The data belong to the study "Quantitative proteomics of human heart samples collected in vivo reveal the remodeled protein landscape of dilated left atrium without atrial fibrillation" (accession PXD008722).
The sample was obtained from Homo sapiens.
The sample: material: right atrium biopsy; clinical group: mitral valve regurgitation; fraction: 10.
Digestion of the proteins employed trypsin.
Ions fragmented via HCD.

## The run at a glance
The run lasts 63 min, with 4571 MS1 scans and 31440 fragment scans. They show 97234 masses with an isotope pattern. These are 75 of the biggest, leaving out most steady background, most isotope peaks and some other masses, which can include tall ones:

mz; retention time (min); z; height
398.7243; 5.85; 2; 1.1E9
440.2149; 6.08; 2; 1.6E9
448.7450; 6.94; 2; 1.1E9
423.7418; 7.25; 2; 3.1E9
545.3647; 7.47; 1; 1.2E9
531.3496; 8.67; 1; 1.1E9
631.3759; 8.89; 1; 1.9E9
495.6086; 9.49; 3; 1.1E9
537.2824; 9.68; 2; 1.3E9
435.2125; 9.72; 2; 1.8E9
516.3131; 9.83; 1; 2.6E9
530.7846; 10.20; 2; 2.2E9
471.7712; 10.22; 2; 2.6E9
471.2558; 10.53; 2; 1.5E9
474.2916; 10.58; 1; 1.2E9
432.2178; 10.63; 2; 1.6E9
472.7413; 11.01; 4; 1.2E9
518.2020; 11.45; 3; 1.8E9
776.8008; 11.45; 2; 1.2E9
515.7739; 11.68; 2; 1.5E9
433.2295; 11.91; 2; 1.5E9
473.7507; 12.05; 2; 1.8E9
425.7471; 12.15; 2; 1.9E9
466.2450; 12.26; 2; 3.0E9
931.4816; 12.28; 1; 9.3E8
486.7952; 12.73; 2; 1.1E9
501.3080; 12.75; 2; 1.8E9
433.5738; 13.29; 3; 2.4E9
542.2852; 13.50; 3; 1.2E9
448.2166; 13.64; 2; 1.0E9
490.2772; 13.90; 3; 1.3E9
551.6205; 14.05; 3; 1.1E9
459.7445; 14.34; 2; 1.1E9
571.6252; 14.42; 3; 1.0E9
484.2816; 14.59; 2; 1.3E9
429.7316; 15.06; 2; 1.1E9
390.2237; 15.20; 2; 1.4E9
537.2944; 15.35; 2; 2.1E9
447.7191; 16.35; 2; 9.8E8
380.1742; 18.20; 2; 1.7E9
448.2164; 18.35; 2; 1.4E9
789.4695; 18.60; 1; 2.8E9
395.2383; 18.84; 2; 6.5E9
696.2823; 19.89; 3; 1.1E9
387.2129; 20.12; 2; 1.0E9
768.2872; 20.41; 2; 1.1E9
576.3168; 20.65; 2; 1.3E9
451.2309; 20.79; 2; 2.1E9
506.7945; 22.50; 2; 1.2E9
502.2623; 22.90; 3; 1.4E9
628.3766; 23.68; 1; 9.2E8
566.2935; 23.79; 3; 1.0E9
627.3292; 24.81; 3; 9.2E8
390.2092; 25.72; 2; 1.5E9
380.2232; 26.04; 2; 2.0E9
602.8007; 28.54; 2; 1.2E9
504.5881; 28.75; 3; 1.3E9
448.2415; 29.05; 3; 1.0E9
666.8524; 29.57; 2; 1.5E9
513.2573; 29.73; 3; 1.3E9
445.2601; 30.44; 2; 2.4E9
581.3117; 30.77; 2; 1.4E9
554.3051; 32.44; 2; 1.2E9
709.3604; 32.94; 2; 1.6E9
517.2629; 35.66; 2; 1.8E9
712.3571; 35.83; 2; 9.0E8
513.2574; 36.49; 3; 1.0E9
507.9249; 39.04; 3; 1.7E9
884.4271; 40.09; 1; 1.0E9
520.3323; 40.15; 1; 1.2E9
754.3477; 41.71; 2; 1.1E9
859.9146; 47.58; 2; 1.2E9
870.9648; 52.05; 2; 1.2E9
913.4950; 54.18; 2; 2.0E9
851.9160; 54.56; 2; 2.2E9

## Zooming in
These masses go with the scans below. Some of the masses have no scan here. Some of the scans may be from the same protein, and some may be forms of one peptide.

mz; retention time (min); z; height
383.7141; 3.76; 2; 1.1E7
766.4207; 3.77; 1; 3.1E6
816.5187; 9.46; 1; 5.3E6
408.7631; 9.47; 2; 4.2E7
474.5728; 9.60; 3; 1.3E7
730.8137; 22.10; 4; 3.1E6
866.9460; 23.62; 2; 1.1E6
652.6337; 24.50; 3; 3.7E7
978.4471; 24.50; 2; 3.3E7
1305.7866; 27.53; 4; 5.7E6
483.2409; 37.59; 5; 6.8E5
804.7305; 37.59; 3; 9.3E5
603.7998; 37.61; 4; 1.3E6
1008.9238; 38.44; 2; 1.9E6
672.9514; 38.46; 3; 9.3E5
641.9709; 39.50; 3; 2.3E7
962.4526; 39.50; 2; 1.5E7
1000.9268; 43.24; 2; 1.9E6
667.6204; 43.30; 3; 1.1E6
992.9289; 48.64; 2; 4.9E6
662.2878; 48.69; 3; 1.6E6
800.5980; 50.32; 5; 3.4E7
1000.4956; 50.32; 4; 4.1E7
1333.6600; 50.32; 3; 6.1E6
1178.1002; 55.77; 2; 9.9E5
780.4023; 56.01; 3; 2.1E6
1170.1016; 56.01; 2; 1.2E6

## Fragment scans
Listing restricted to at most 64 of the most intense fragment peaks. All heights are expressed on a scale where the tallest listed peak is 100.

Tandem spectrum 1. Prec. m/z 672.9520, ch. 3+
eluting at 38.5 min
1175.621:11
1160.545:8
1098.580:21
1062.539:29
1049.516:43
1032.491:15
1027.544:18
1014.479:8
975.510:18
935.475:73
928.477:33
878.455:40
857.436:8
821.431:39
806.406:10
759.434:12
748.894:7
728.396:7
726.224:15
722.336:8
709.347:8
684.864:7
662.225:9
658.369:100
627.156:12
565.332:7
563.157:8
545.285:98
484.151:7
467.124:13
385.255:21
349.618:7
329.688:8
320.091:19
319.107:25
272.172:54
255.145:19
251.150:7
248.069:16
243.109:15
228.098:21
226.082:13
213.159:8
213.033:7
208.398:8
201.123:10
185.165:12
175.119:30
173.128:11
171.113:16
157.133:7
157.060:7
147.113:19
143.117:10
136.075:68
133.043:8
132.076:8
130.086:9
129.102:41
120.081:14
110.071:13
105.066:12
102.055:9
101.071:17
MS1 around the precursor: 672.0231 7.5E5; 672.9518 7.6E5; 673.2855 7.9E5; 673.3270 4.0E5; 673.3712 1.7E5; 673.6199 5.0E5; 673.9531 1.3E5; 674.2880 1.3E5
Identified fragments:
175.119  y1
272.172  y2
385.255  y3
545.285  y4
658.369  y5
329.688  y5^2
821.431  y6
878.455  y7
935.475  y8
1049.516  y9
320.091  b3
467.124  b4
627.156  b5
726.224  b6
255.145  y2-NH3
1032.491  y9-NH3
1160.545  y10-NH3
563.157  b5-CH4SO
662.225  b6-CH4SO
243.109  internal NQ
101.071  Imm-Q
133.043  Imm-C(cam)
136.075  Imm-Y
Putative peptide: GDM(ox)M(ox)C(cam)VNQNGGYLC(cam)IPR
Match probability: 0.99
Other possibilities: nothing close

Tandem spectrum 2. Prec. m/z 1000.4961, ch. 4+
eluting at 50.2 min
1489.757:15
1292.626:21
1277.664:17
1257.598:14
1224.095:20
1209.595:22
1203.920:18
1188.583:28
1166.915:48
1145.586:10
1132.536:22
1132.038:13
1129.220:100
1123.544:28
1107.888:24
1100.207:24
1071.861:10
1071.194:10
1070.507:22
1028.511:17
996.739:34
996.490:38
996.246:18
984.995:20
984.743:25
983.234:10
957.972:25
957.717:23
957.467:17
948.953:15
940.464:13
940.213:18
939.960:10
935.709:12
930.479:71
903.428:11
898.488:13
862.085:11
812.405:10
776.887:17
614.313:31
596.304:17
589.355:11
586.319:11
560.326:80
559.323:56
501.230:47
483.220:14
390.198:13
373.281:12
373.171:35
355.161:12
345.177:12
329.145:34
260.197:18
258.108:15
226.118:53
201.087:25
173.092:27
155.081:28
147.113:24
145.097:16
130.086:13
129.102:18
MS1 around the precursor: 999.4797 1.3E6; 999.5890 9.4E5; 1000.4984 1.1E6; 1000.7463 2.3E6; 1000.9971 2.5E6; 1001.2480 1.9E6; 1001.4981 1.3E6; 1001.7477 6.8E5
Identified fragments:
147.113  y1
260.197  y2
373.281  y3
589.355  y5
1277.664  y11
1489.757  y13
930.479  y16^2
1132.038  y19^2
1188.583  y20^2
1224.095  y21^2
1292.626  y22^2
862.085  y22^3
1028.511  y27^3
1071.194  y28^3
1100.207  y29^3
1129.220  y30^3
1166.915  y31^3
1209.595  y32^3
957.467  y34^4
173.092  b2
373.171  b4
501.230  b5
614.313  b6
776.887  b15^2
812.405  b16^2
1070.507  b20^2
129.102  y1-H2O
130.086  y1-NH3
155.081  b2-H2O
226.118  b3-H2O
355.161  b4-H2O
483.220  b5-H2O
596.304  b6-H2O
145.097  a2
345.177  a4
586.319  a6
201.087  internal AE
258.108  internal EQ
329.145  internal AEQ
957.717  y34^4 M+1
957.972  y34^4 M+2
1132.536  y19^2 M+1
Putative peptide: ATAEQISSQTGNKVHAIQC(cam)DVRDPDM(ox)VQNTVSELIK
Match probability: 0.99
Other possibilities: nothing close

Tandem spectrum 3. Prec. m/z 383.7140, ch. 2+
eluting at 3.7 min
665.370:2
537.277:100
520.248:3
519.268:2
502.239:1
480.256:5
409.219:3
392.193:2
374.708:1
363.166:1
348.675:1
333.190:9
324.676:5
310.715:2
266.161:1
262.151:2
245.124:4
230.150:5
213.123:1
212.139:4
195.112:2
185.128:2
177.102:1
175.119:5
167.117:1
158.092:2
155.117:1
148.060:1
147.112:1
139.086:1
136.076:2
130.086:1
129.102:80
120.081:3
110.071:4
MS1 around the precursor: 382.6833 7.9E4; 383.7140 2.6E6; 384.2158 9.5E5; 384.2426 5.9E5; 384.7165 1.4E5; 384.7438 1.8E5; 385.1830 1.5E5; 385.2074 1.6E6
Identified fragments:
175.119  y1
262.151  y2
409.219  y3
480.256  y4
537.277  y5
665.370  y6
333.190  y6^2
230.150  b2
158.092  y1-NH3
245.124  y2-NH3
392.193  y3-NH3
519.268  y5-H2O
520.248  y5-NH3
324.676  y6-NH3^2
212.139  b2-H2O
213.123  b2-NH3
374.708  p-H2O^2
363.166  internal GAFS
120.081  Imm-F
Putative peptide: TKGAFSR
Match probability: 0.99
Other possibilities: nothing close

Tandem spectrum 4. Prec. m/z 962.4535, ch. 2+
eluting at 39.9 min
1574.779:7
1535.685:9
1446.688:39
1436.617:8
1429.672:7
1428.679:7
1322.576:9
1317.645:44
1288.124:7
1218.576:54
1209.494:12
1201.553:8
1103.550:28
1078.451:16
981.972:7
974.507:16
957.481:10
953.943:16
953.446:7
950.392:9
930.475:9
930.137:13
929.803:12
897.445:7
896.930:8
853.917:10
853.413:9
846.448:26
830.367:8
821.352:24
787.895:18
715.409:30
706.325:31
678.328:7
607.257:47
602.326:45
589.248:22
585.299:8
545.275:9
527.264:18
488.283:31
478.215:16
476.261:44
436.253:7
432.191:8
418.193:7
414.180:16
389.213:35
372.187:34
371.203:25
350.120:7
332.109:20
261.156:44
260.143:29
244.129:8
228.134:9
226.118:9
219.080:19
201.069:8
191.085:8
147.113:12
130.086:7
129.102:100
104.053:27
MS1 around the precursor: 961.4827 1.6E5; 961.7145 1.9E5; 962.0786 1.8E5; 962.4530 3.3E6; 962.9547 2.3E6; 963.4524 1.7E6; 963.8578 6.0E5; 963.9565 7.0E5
Identified fragments:
147.113  y1
261.156  y2
389.213  y3
488.283  y4
602.326  y5
715.409  y6
846.448  y7
974.507  y8
1103.550  y9
1218.576  y10
1317.645  y11
1446.688  y12
1574.779  y13
787.895  y13^2
853.413  y14^2
896.930  y15^2
219.080  b2
350.120  b3
478.215  b4
607.257  b5
706.325  b6
821.352  b7
950.392  b8
1078.451  b9
1209.494  b10
1322.576  b11
1436.617  b12
1535.685  b13
129.102  y1-H2O
130.086  y1-NH3
244.129  y2-NH3
371.203  y3-H2O
372.187  y3-NH3
585.299  y5-NH3
957.481  y8-NH3
1201.553  y10-NH3
1428.679  y12-H2O
1429.672  y12-NH3
201.069  b2-H2O
332.109  b3-H2O
589.248  b5-H2O
191.085  a2
678.328  a6
953.446  p-H2O^2
953.943  p-NH3^2
228.134  internal LN
260.143  internal MK
104.053  Imm-M
853.917  y14^2 M+1
Putative peptide: MSMKEVDEQMLNVQNK
Match probability: 0.99
Other possibilities: nothing close

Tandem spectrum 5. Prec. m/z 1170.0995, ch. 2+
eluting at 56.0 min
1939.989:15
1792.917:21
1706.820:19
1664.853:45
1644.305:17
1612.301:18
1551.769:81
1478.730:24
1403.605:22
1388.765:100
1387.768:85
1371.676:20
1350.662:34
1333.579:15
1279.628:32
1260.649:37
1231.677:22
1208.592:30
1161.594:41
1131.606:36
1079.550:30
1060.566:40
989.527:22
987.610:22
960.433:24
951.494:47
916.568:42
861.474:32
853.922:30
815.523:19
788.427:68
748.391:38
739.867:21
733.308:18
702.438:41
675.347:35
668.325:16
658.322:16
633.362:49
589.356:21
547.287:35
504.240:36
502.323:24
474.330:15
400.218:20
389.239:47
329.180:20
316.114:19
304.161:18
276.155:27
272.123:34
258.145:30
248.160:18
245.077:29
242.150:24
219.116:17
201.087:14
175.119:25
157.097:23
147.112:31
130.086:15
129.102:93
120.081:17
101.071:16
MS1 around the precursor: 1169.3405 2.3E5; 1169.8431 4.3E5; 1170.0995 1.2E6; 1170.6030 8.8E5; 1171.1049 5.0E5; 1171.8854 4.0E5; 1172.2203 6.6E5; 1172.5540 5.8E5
Identified fragments:
147.112  y1
276.155  y2
389.239  y3
502.323  y4
633.362  y5
748.391  y6
861.474  y7
989.527  y8
1060.566  y9
1131.606  y10
1260.649  y11
1551.769  y13
1664.853  y14
1792.917  y15
1939.989  y16
329.180  b3
400.218  b4
547.287  b5
675.347  b6
788.427  b7
951.494  b8
1079.550  b9
1208.592  b10
1279.628  b11
1350.662  b12
1478.730  b13
739.867  b13^2
1706.820  b15
853.922  b15^2
129.102  y1-H2O
130.086  y1-NH3
258.145  y2-H2O
1371.676  y12-NH3
658.322  b6-NH3
1161.594  p-NH3^2
201.087  internal AE
242.150  internal QL
272.123  internal AEA
101.071  Imm-Q
120.081  Imm-F
Putative peptide: KAEAFQLYQEAAQLDMLLEK
Match probability: 0.99
Other possibilities: nothing close

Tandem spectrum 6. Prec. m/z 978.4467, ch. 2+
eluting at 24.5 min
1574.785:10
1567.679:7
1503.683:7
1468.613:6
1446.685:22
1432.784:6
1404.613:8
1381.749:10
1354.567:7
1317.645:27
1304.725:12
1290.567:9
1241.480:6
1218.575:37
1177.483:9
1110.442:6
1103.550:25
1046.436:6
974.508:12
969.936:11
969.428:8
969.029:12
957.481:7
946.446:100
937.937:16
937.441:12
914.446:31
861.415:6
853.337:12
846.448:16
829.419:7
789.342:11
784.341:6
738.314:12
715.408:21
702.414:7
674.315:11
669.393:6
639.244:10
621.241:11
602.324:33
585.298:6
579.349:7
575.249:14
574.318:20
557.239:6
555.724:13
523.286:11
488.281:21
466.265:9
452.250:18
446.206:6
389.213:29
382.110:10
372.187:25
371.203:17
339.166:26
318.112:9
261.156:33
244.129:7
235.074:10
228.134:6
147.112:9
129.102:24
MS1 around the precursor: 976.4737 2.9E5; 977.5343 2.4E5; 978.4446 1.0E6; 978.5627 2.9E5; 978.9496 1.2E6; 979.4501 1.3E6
Compared with scan 4, this peptide measures about 31.99 Da heavier. Recurring here: scan 4's y6, y7, y8, y9, y10, y11, y12 and y13. Moved by the same mass: that scan's b3 to 382.110, b5 to 639.244, b6 to 738.314, b7 to 853.337, b9 to 1110.442.
Identified fragments:
147.112  y1
261.156  y2
389.213  y3
488.281  y4
602.324  y5
715.408  y6
846.448  y7
974.508  y8
1103.550  y9
1218.575  y10
1317.645  y11
1446.685  y12
1574.785  y13
861.415  y14^2
235.074  b2
382.110  b3
639.244  b5
738.314  b6
853.337  b7
1110.442  b9
555.724  b9^2
1241.480  b10
621.241  b10^2
1354.567  b11
1468.613  b12
1567.679  b13
784.341  b13^2
129.102  y1-H2O
244.129  y2-NH3
371.203  y3-H2O
372.187  y3-NH3
585.298  y5-NH3
829.419  y7-NH3
957.481  y8-NH3
318.112  b3-CH4SO
446.206  b4-CH4SO
575.249  b5-CH4SO
674.315  b6-CH4SO
789.342  b7-CH4SO
1046.436  b9-CH4SO
1177.483  b10-CH4SO
1290.567  b11-CH4SO
1404.613  b12-CH4SO
1503.683  b13-CH4SO
946.446  p-CH4SO^2
969.936  p-NH3^2
228.134  internal LN
Putative peptide: M(ox)SM(ox)KEVDEQMLNVQNK
Match probability: 0.99
Other possibilities: nothing close

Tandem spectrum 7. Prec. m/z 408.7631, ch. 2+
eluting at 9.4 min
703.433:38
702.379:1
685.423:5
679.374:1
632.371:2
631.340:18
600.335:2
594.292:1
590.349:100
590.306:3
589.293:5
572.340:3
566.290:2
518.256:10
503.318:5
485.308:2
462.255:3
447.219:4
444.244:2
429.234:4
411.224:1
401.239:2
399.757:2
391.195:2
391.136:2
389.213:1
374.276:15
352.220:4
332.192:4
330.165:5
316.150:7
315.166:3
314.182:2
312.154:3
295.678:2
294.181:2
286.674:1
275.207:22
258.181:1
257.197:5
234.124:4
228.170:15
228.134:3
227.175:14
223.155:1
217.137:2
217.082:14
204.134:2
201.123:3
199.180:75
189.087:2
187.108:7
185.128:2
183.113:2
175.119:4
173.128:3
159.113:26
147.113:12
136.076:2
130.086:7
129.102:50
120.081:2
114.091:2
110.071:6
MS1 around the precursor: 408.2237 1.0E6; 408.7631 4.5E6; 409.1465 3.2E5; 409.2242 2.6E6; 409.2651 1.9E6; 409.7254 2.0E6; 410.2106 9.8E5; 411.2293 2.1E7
Identified fragments:
147.113  y1
275.207  y2
374.276  y3
503.318  y4
590.349  y5
295.678  y5^2
703.433  y6
352.220  y6^2
227.175  b2
129.102  y1-H2O
130.086  y1-NH3
257.197  y2-H2O
258.181  y2-NH3
485.308  y4-H2O
572.340  y5-H2O
286.674  y5-H2O^2
685.423  y6-H2O
199.180  a2
399.757  p-H2O^2
173.128  internal LS-CO
183.113  internal LS-H2O
189.087  internal SE-CO
201.123  internal LS
217.082  internal SE
228.170  internal VK
312.154  internal LSE-H2O
316.150  internal SEV
330.165  internal LSE
429.234  internal LSEV
444.244  internal SEVK
Putative peptide: LLSEVKK
Match probability: 0.99
Other possibilities: nothing close

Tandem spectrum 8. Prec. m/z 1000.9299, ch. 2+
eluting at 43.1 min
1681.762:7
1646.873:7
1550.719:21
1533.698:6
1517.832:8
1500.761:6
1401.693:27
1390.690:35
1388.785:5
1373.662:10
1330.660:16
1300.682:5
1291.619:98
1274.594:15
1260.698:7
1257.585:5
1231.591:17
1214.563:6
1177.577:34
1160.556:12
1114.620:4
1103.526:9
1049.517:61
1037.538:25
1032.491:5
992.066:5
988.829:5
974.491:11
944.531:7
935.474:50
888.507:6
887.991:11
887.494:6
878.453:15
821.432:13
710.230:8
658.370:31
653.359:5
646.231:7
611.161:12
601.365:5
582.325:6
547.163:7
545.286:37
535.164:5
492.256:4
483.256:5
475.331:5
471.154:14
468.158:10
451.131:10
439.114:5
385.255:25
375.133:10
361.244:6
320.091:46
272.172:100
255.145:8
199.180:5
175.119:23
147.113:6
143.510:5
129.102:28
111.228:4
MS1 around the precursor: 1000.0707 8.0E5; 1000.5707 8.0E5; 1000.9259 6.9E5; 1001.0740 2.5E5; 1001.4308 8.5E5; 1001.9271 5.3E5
Against scan 1, this peptide measures about 15.99 Da lighter. Shared peaks include scan 1's y2, y3, y4, y5, y6, y7, y8 and y9. Shifted by that mass: scan 1's b4 to 451.131, b5 to 611.161, b6 to 710.230.
Identified fragments:
175.119  y1
272.172  y2
385.255  y3
545.286  y4
658.370  y5
821.432  y6
878.453  y7
935.474  y8
1049.517  y9
1177.577  y10
1291.619  y11
1390.690  y12
1550.719  y13
1681.762  y14
320.091  b3
451.131  b4
611.161  b5
710.230  b6
255.145  y2-NH3
1032.491  y9-NH3
1160.556  y10-NH3
1274.594  y11-NH3
1373.662  y12-NH3
1533.698  y13-NH3
547.163  b5-CH4SO
646.231  b6-CH4SO
439.114  internal M(ox)MC(cam)
Putative peptide: GDM(ox)MC(cam)VNQNGGYLC(cam)IPR
Match probability: 0.99
Other possibilities: nothing close

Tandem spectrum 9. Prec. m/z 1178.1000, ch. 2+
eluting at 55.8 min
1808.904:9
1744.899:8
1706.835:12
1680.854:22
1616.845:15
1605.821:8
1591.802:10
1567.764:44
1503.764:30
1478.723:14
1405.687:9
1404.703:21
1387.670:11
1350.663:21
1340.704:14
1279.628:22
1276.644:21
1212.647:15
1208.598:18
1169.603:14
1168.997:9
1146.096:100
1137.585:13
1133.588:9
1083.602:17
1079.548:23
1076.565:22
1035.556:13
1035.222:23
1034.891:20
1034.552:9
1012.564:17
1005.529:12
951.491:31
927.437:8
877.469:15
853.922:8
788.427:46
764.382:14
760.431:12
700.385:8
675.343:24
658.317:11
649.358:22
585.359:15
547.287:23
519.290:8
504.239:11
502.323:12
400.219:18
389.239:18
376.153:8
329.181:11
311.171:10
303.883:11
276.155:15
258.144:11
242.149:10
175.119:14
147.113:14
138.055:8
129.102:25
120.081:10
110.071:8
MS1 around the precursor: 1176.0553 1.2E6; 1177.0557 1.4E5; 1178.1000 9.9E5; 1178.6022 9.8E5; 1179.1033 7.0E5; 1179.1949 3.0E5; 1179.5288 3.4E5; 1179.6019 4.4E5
Compared with scan 5, this peptide measures about 16.00 Da heavier. Recurring here: scan 5's b12, b13, b15, b15^2, y1, y2, y3 and y4. Moved by the same mass: that scan's y5 to 649.358, y6 to 764.382, y7 to 877.469, y8 to 1005.529, y9 to 1076.565.
Identified fragments:
147.113  y1
276.155  y2
389.239  y3
502.323  y4
649.358  y5
764.382  y6
877.469  y7
1005.529  y8
1076.565  y9
1276.644  y11
1404.703  y12
1567.764  y13
1680.854  y14
1808.904  y15
329.181  b3
400.219  b4
547.287  b5
675.343  b6
788.427  b7
951.491  b8
1079.548  b9
1208.598  b10
1279.628  b11
1350.663  b12
1478.723  b13
1591.802  b14
1706.835  b15
853.922  b15^2
927.437  b16^2
129.102  y1-H2O
258.144  y2-H2O
585.359  y5-CH4SO
700.385  y6-CH4SO
1012.564  y9-CH4SO
1083.602  y10-CH4SO
1212.647  y11-CH4SO
1340.704  y12-CH4SO
1387.670  y12-NH3
1503.764  y13-CH4SO
1616.845  y14-CH4SO
1744.899  y15-CH4SO
311.171  b3-H2O
658.317  b6-NH3
519.290  a5
760.431  a7
1146.096  p-CH4SO^2
242.149  internal QL
376.153  internal LDM(ox)
120.081  Imm-F
Putative peptide: KAEAFQLYQEAAQLDM(ox)LLEK
Match probability: 0.99
Other possibilities: nothing close

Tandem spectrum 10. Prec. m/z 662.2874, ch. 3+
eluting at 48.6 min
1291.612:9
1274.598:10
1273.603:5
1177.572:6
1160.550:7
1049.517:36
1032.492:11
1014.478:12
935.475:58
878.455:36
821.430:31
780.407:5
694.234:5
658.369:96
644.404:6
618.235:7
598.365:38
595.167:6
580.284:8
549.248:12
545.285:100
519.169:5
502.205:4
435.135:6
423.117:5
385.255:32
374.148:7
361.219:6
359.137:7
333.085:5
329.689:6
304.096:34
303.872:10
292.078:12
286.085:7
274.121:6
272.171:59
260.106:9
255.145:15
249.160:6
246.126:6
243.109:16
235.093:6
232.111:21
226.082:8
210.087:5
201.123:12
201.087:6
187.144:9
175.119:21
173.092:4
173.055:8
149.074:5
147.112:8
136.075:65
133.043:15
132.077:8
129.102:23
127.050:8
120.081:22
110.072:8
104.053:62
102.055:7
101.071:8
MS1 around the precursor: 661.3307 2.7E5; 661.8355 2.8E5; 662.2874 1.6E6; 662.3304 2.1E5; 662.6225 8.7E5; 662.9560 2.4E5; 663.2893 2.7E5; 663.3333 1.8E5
Compared with scan 8, the neutral mass is about 16.00 Da lighter. The peaks in common include scan 8's y4, y5, y6, y7, y8, y9, y10 and y11. Shifted by that mass: scan 8's b4 to 435.135, b5 to 595.167, b6 to 694.234.
Identified fragments:
175.119  y1
272.171  y2
385.255  y3
545.285  y4
658.369  y5
329.689  y5^2
821.430  y6
878.455  y7
935.475  y8
1049.517  y9
1177.572  y10
1291.612  y11
173.055  b2
304.096  b3
435.135  b4
595.167  b5
694.234  b6
255.145  y2-NH3
1032.492  y9-NH3
1160.550  y10-NH3
1274.598  y11-NH3
286.085  b3-H2O
232.111  internal C(cam)V-CO
243.109  internal NQ
246.126  internal LC(cam)-CO
260.106  internal C(cam)V
274.121  internal LC(cam)
292.078  internal MC(cam)
374.148  internal C(cam)VN
423.117  internal MMC(cam)
502.205  internal C(cam)VNQ
101.071  Imm-Q
104.053  Imm-M
133.043  Imm-C(cam)
136.075  Imm-Y
Putative peptide: GDMMC(cam)VNQNGGYLC(cam)IPR
Match probability: 0.99
Other possibilities: nothing close

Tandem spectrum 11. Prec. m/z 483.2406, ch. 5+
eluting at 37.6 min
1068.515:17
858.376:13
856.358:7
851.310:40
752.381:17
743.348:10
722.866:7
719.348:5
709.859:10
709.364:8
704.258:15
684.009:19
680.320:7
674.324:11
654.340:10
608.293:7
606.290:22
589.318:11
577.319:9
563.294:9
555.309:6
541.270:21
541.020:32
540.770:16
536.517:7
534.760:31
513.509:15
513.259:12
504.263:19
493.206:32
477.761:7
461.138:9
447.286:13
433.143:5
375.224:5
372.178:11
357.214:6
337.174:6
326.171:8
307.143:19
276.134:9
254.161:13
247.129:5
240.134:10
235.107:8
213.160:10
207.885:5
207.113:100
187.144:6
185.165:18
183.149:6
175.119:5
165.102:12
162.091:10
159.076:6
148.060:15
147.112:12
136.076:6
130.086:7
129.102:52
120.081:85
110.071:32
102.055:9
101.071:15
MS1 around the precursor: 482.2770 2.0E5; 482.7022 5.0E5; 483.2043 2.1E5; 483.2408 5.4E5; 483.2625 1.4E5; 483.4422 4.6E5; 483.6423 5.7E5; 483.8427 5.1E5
Identified fragments:
147.112  y1
307.143  y2
493.206  y4
606.290  y5
743.348  y6
372.178  y6^2
858.376  y7
1068.515  y9
534.760  y9^2
608.293  y10^2
680.320  y12^2
684.009  y18^3
235.107  b2
129.102  y1-H2O
130.086  y1-NH3
207.113  a2
254.161  internal PR
276.134  internal FQ
326.171  internal PLD
563.294  internal PRPPD
101.071  Imm-Q
102.055  Imm-E
110.071  Imm-H
120.081  Imm-F
Putative peptide: SFQPRPPDKGSFPLDHLGEC(cam)K
Match probability: 0.99
Other possibilities: nothing close

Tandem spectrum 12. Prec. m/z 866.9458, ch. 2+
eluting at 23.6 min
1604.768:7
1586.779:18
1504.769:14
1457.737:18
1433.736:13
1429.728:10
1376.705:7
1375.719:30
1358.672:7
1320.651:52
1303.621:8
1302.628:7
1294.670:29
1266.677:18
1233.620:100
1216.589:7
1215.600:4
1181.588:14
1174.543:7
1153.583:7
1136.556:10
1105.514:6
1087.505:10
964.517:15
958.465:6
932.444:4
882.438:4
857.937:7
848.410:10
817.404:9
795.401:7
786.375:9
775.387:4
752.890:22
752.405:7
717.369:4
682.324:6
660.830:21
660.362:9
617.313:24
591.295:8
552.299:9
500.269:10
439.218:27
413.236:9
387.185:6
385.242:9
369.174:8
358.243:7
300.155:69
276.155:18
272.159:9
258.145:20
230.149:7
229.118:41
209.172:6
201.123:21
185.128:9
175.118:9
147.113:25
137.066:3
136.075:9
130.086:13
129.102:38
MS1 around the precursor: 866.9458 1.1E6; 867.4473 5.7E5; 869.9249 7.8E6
Identified fragments:
147.113  y1
276.155  y2
439.218  y3
552.299  y4
964.517  y7
1136.556  y9
1233.620  y10
617.313  y10^2
1320.651  y11
660.830  y11^2
1433.736  y12
717.369  y12^2
1504.769  y13
752.890  y13^2
817.404  y14^2
229.118  b2
300.155  b3
413.236  b4
500.269  b5
1181.588  b11
591.295  b11^2
1294.670  b12
1457.737  b13
1586.779  b14
129.102  y1-H2O
130.086  y1-NH3
258.145  y2-H2O
1215.600  y10-H2O
1216.589  y10-NH3
1303.621  y11-NH3
201.123  a2
272.159  a3
385.242  a4
1266.677  a12
857.937  p-H2O^2
185.128  internal AL
682.324  internal PGDRQQ
136.075  Imm-Y
Putative peptide: VEALSPGDRQQIYEK
Match probability: 0.99
Other possibilities: nothing close

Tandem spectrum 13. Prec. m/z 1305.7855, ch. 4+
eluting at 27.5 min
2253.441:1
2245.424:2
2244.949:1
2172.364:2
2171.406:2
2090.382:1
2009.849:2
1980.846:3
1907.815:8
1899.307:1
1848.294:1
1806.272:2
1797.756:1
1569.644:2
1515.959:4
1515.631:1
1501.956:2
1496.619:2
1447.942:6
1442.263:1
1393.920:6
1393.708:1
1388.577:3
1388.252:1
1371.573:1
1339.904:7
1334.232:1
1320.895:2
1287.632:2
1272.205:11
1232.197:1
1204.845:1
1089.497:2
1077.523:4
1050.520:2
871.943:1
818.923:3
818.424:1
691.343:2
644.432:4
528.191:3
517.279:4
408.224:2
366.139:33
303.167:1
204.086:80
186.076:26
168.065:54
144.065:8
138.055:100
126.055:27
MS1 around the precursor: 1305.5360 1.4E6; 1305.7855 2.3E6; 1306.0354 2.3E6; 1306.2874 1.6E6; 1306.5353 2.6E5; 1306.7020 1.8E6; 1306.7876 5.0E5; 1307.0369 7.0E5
Identified fragments: -
Putative peptide: not identified

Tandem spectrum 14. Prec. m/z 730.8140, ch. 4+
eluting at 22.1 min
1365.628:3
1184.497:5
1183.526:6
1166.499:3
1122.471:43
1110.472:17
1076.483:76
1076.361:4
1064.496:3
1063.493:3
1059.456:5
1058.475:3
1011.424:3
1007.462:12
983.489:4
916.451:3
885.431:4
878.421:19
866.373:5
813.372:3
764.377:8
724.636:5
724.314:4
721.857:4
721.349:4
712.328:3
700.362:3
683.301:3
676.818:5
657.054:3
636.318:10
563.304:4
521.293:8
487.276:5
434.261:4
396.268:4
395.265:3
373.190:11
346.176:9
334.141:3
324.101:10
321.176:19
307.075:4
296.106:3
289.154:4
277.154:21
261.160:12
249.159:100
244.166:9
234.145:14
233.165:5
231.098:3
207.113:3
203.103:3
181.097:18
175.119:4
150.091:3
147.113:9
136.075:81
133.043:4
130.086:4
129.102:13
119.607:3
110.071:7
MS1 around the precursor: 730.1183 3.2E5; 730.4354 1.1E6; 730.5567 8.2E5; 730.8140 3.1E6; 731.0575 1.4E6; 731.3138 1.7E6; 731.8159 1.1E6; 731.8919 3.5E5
Identified fragments:
147.113  y1
234.145  y2
563.304  y5
700.362  y6
683.301  y13^2
1011.424  y19^2
1183.526  y23^2
324.101  b2
129.102  y1-H2O
130.086  y1-NH3
296.106  a2
110.071  Imm-H
133.043  Imm-C(cam)
136.075  Imm-Y
Putative peptide: YC(cam)TETSGVHGDSPYGSGTM(ox)DTHSLESK at M+1
Match probability: 0.90
Other possibilities: nothing close

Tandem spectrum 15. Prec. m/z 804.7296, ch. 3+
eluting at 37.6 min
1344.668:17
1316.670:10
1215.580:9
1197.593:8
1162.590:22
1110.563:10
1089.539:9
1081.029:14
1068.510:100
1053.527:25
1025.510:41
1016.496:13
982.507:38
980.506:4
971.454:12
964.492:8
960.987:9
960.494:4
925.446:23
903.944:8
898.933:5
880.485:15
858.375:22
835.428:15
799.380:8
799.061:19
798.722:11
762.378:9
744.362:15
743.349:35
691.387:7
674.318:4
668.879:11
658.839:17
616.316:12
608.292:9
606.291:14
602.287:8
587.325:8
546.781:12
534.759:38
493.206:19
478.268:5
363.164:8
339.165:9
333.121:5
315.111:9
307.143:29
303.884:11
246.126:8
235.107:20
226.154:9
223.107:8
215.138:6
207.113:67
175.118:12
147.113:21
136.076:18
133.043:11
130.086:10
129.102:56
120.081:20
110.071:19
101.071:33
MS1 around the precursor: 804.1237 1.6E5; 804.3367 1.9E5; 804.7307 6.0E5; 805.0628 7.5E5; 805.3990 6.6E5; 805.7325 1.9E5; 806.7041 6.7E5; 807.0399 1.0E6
The same neutral mass as scan 11, at another charge and at about the same time. The peaks in common include scan 11's y2, y4, y5, y6, y7, y9, y9^2 and y10^2.
Identified fragments:
147.113  y1
307.143  y2
493.206  y4
606.291  y5
743.349  y6
858.375  y7
971.454  y8
1068.510  y9
534.759  y9^2
1215.580  y10
608.292  y10^2
744.362  y13^2
898.933  y16^2
1025.510  y18^2
1089.539  y19^2
235.107  b2
363.164  b3
616.316  b5
925.446  b8
1110.563  b10
1197.593  b11
1344.668  b12
903.944  b16^2
960.494  b17^2
129.102  y1-H2O
130.086  y1-NH3
1016.496  y18-H2O^2
1081.029  y19-NH3^2
546.781  b10-H2O^2
207.113  a2
1316.670  a12
798.722  p-H2O^3
799.061  p-NH3^3
691.387  internal PRPPDK
101.071  Imm-Q
110.071  Imm-H
120.081  Imm-F
133.043  Imm-C(cam)
960.987  b17^2 M+1
Putative peptide: SFQPRPPDKGSFPLDHLGEC(cam)K
Match probability: 0.99
Other possibilities: nothing close

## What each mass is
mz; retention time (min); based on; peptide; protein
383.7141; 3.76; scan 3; TKGAFSR; DECR1
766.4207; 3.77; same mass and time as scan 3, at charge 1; TKGAFSR; DECR1
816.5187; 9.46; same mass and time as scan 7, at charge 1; LLSEVKK; ACTR1A (or a close relative)
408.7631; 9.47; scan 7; LLSEVKK; ACTR1A (or a close relative)
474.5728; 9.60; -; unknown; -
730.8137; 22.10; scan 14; YC(cam)TETSGVHGDSPYGSGTM(ox)DTHSLESK at M+1; SVIL
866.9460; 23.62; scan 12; VEALSPGDRQQIYEK; PITRM1
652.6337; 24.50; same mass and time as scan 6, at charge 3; M(ox)SM(ox)KEVDEQMLNVQNK; TUBB4B (or a close relative)
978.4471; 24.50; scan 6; M(ox)SM(ox)KEVDEQMLNVQNK; TUBB4B (or a close relative)
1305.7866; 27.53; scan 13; unknown; -
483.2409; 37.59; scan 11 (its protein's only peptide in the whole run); SFQPRPPDKGSFPLDHLGEC(cam)K; COX19 (rests on one peptide)
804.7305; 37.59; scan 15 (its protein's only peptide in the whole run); SFQPRPPDKGSFPLDHLGEC(cam)K; COX19 (rests on one peptide)
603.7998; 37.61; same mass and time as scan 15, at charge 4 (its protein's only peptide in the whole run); SFQPRPPDKGSFPLDHLGEC(cam)K; COX19 (rests on one peptide)
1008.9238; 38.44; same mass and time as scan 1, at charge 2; GDM(ox)M(ox)C(cam)VNQNGGYLC(cam)IPR; FBLN5
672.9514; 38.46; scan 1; GDM(ox)M(ox)C(cam)VNQNGGYLC(cam)IPR; FBLN5
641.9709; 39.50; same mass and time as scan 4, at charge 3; MSMKEVDEQMLNVQNK; TUBB4B (or a close relative)
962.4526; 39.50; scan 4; MSMKEVDEQMLNVQNK; TUBB4B (or a close relative)
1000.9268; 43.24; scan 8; GDM(ox)MC(cam)VNQNGGYLC(cam)IPR; FBLN5
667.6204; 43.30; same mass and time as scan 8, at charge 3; GDM(ox)MC(cam)VNQNGGYLC(cam)IPR; FBLN5
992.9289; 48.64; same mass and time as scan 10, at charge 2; GDMMC(cam)VNQNGGYLC(cam)IPR; FBLN5
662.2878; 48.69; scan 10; GDMMC(cam)VNQNGGYLC(cam)IPR; FBLN5
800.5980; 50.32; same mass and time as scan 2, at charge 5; ATAEQISSQTGNKVHAIQC(cam)DVRDPDM(ox)VQNTVSELIK; DECR1
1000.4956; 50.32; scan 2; ATAEQISSQTGNKVHAIQC(cam)DVRDPDM(ox)VQNTVSELIK; DECR1
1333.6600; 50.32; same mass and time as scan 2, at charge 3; ATAEQISSQTGNKVHAIQC(cam)DVRDPDM(ox)VQNTVSELIK; DECR1
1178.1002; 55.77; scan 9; KAEAFQLYQEAAQLDM(ox)LLEK; FLOT1
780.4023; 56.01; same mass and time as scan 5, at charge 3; KAEAFQLYQEAAQLDMLLEK; FLOT1
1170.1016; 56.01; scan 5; KAEAFQLYQEAAQLDMLLEK; FLOT1

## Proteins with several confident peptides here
- Scans 2 and 3: 2 peptides of 2,4-dienoyl-CoA reductase [(3E)-enoyl-CoA-producing], mitochondrial (DECR1, Q16698). These scans cover residues 98-133 and 245-251 of its 335 residues.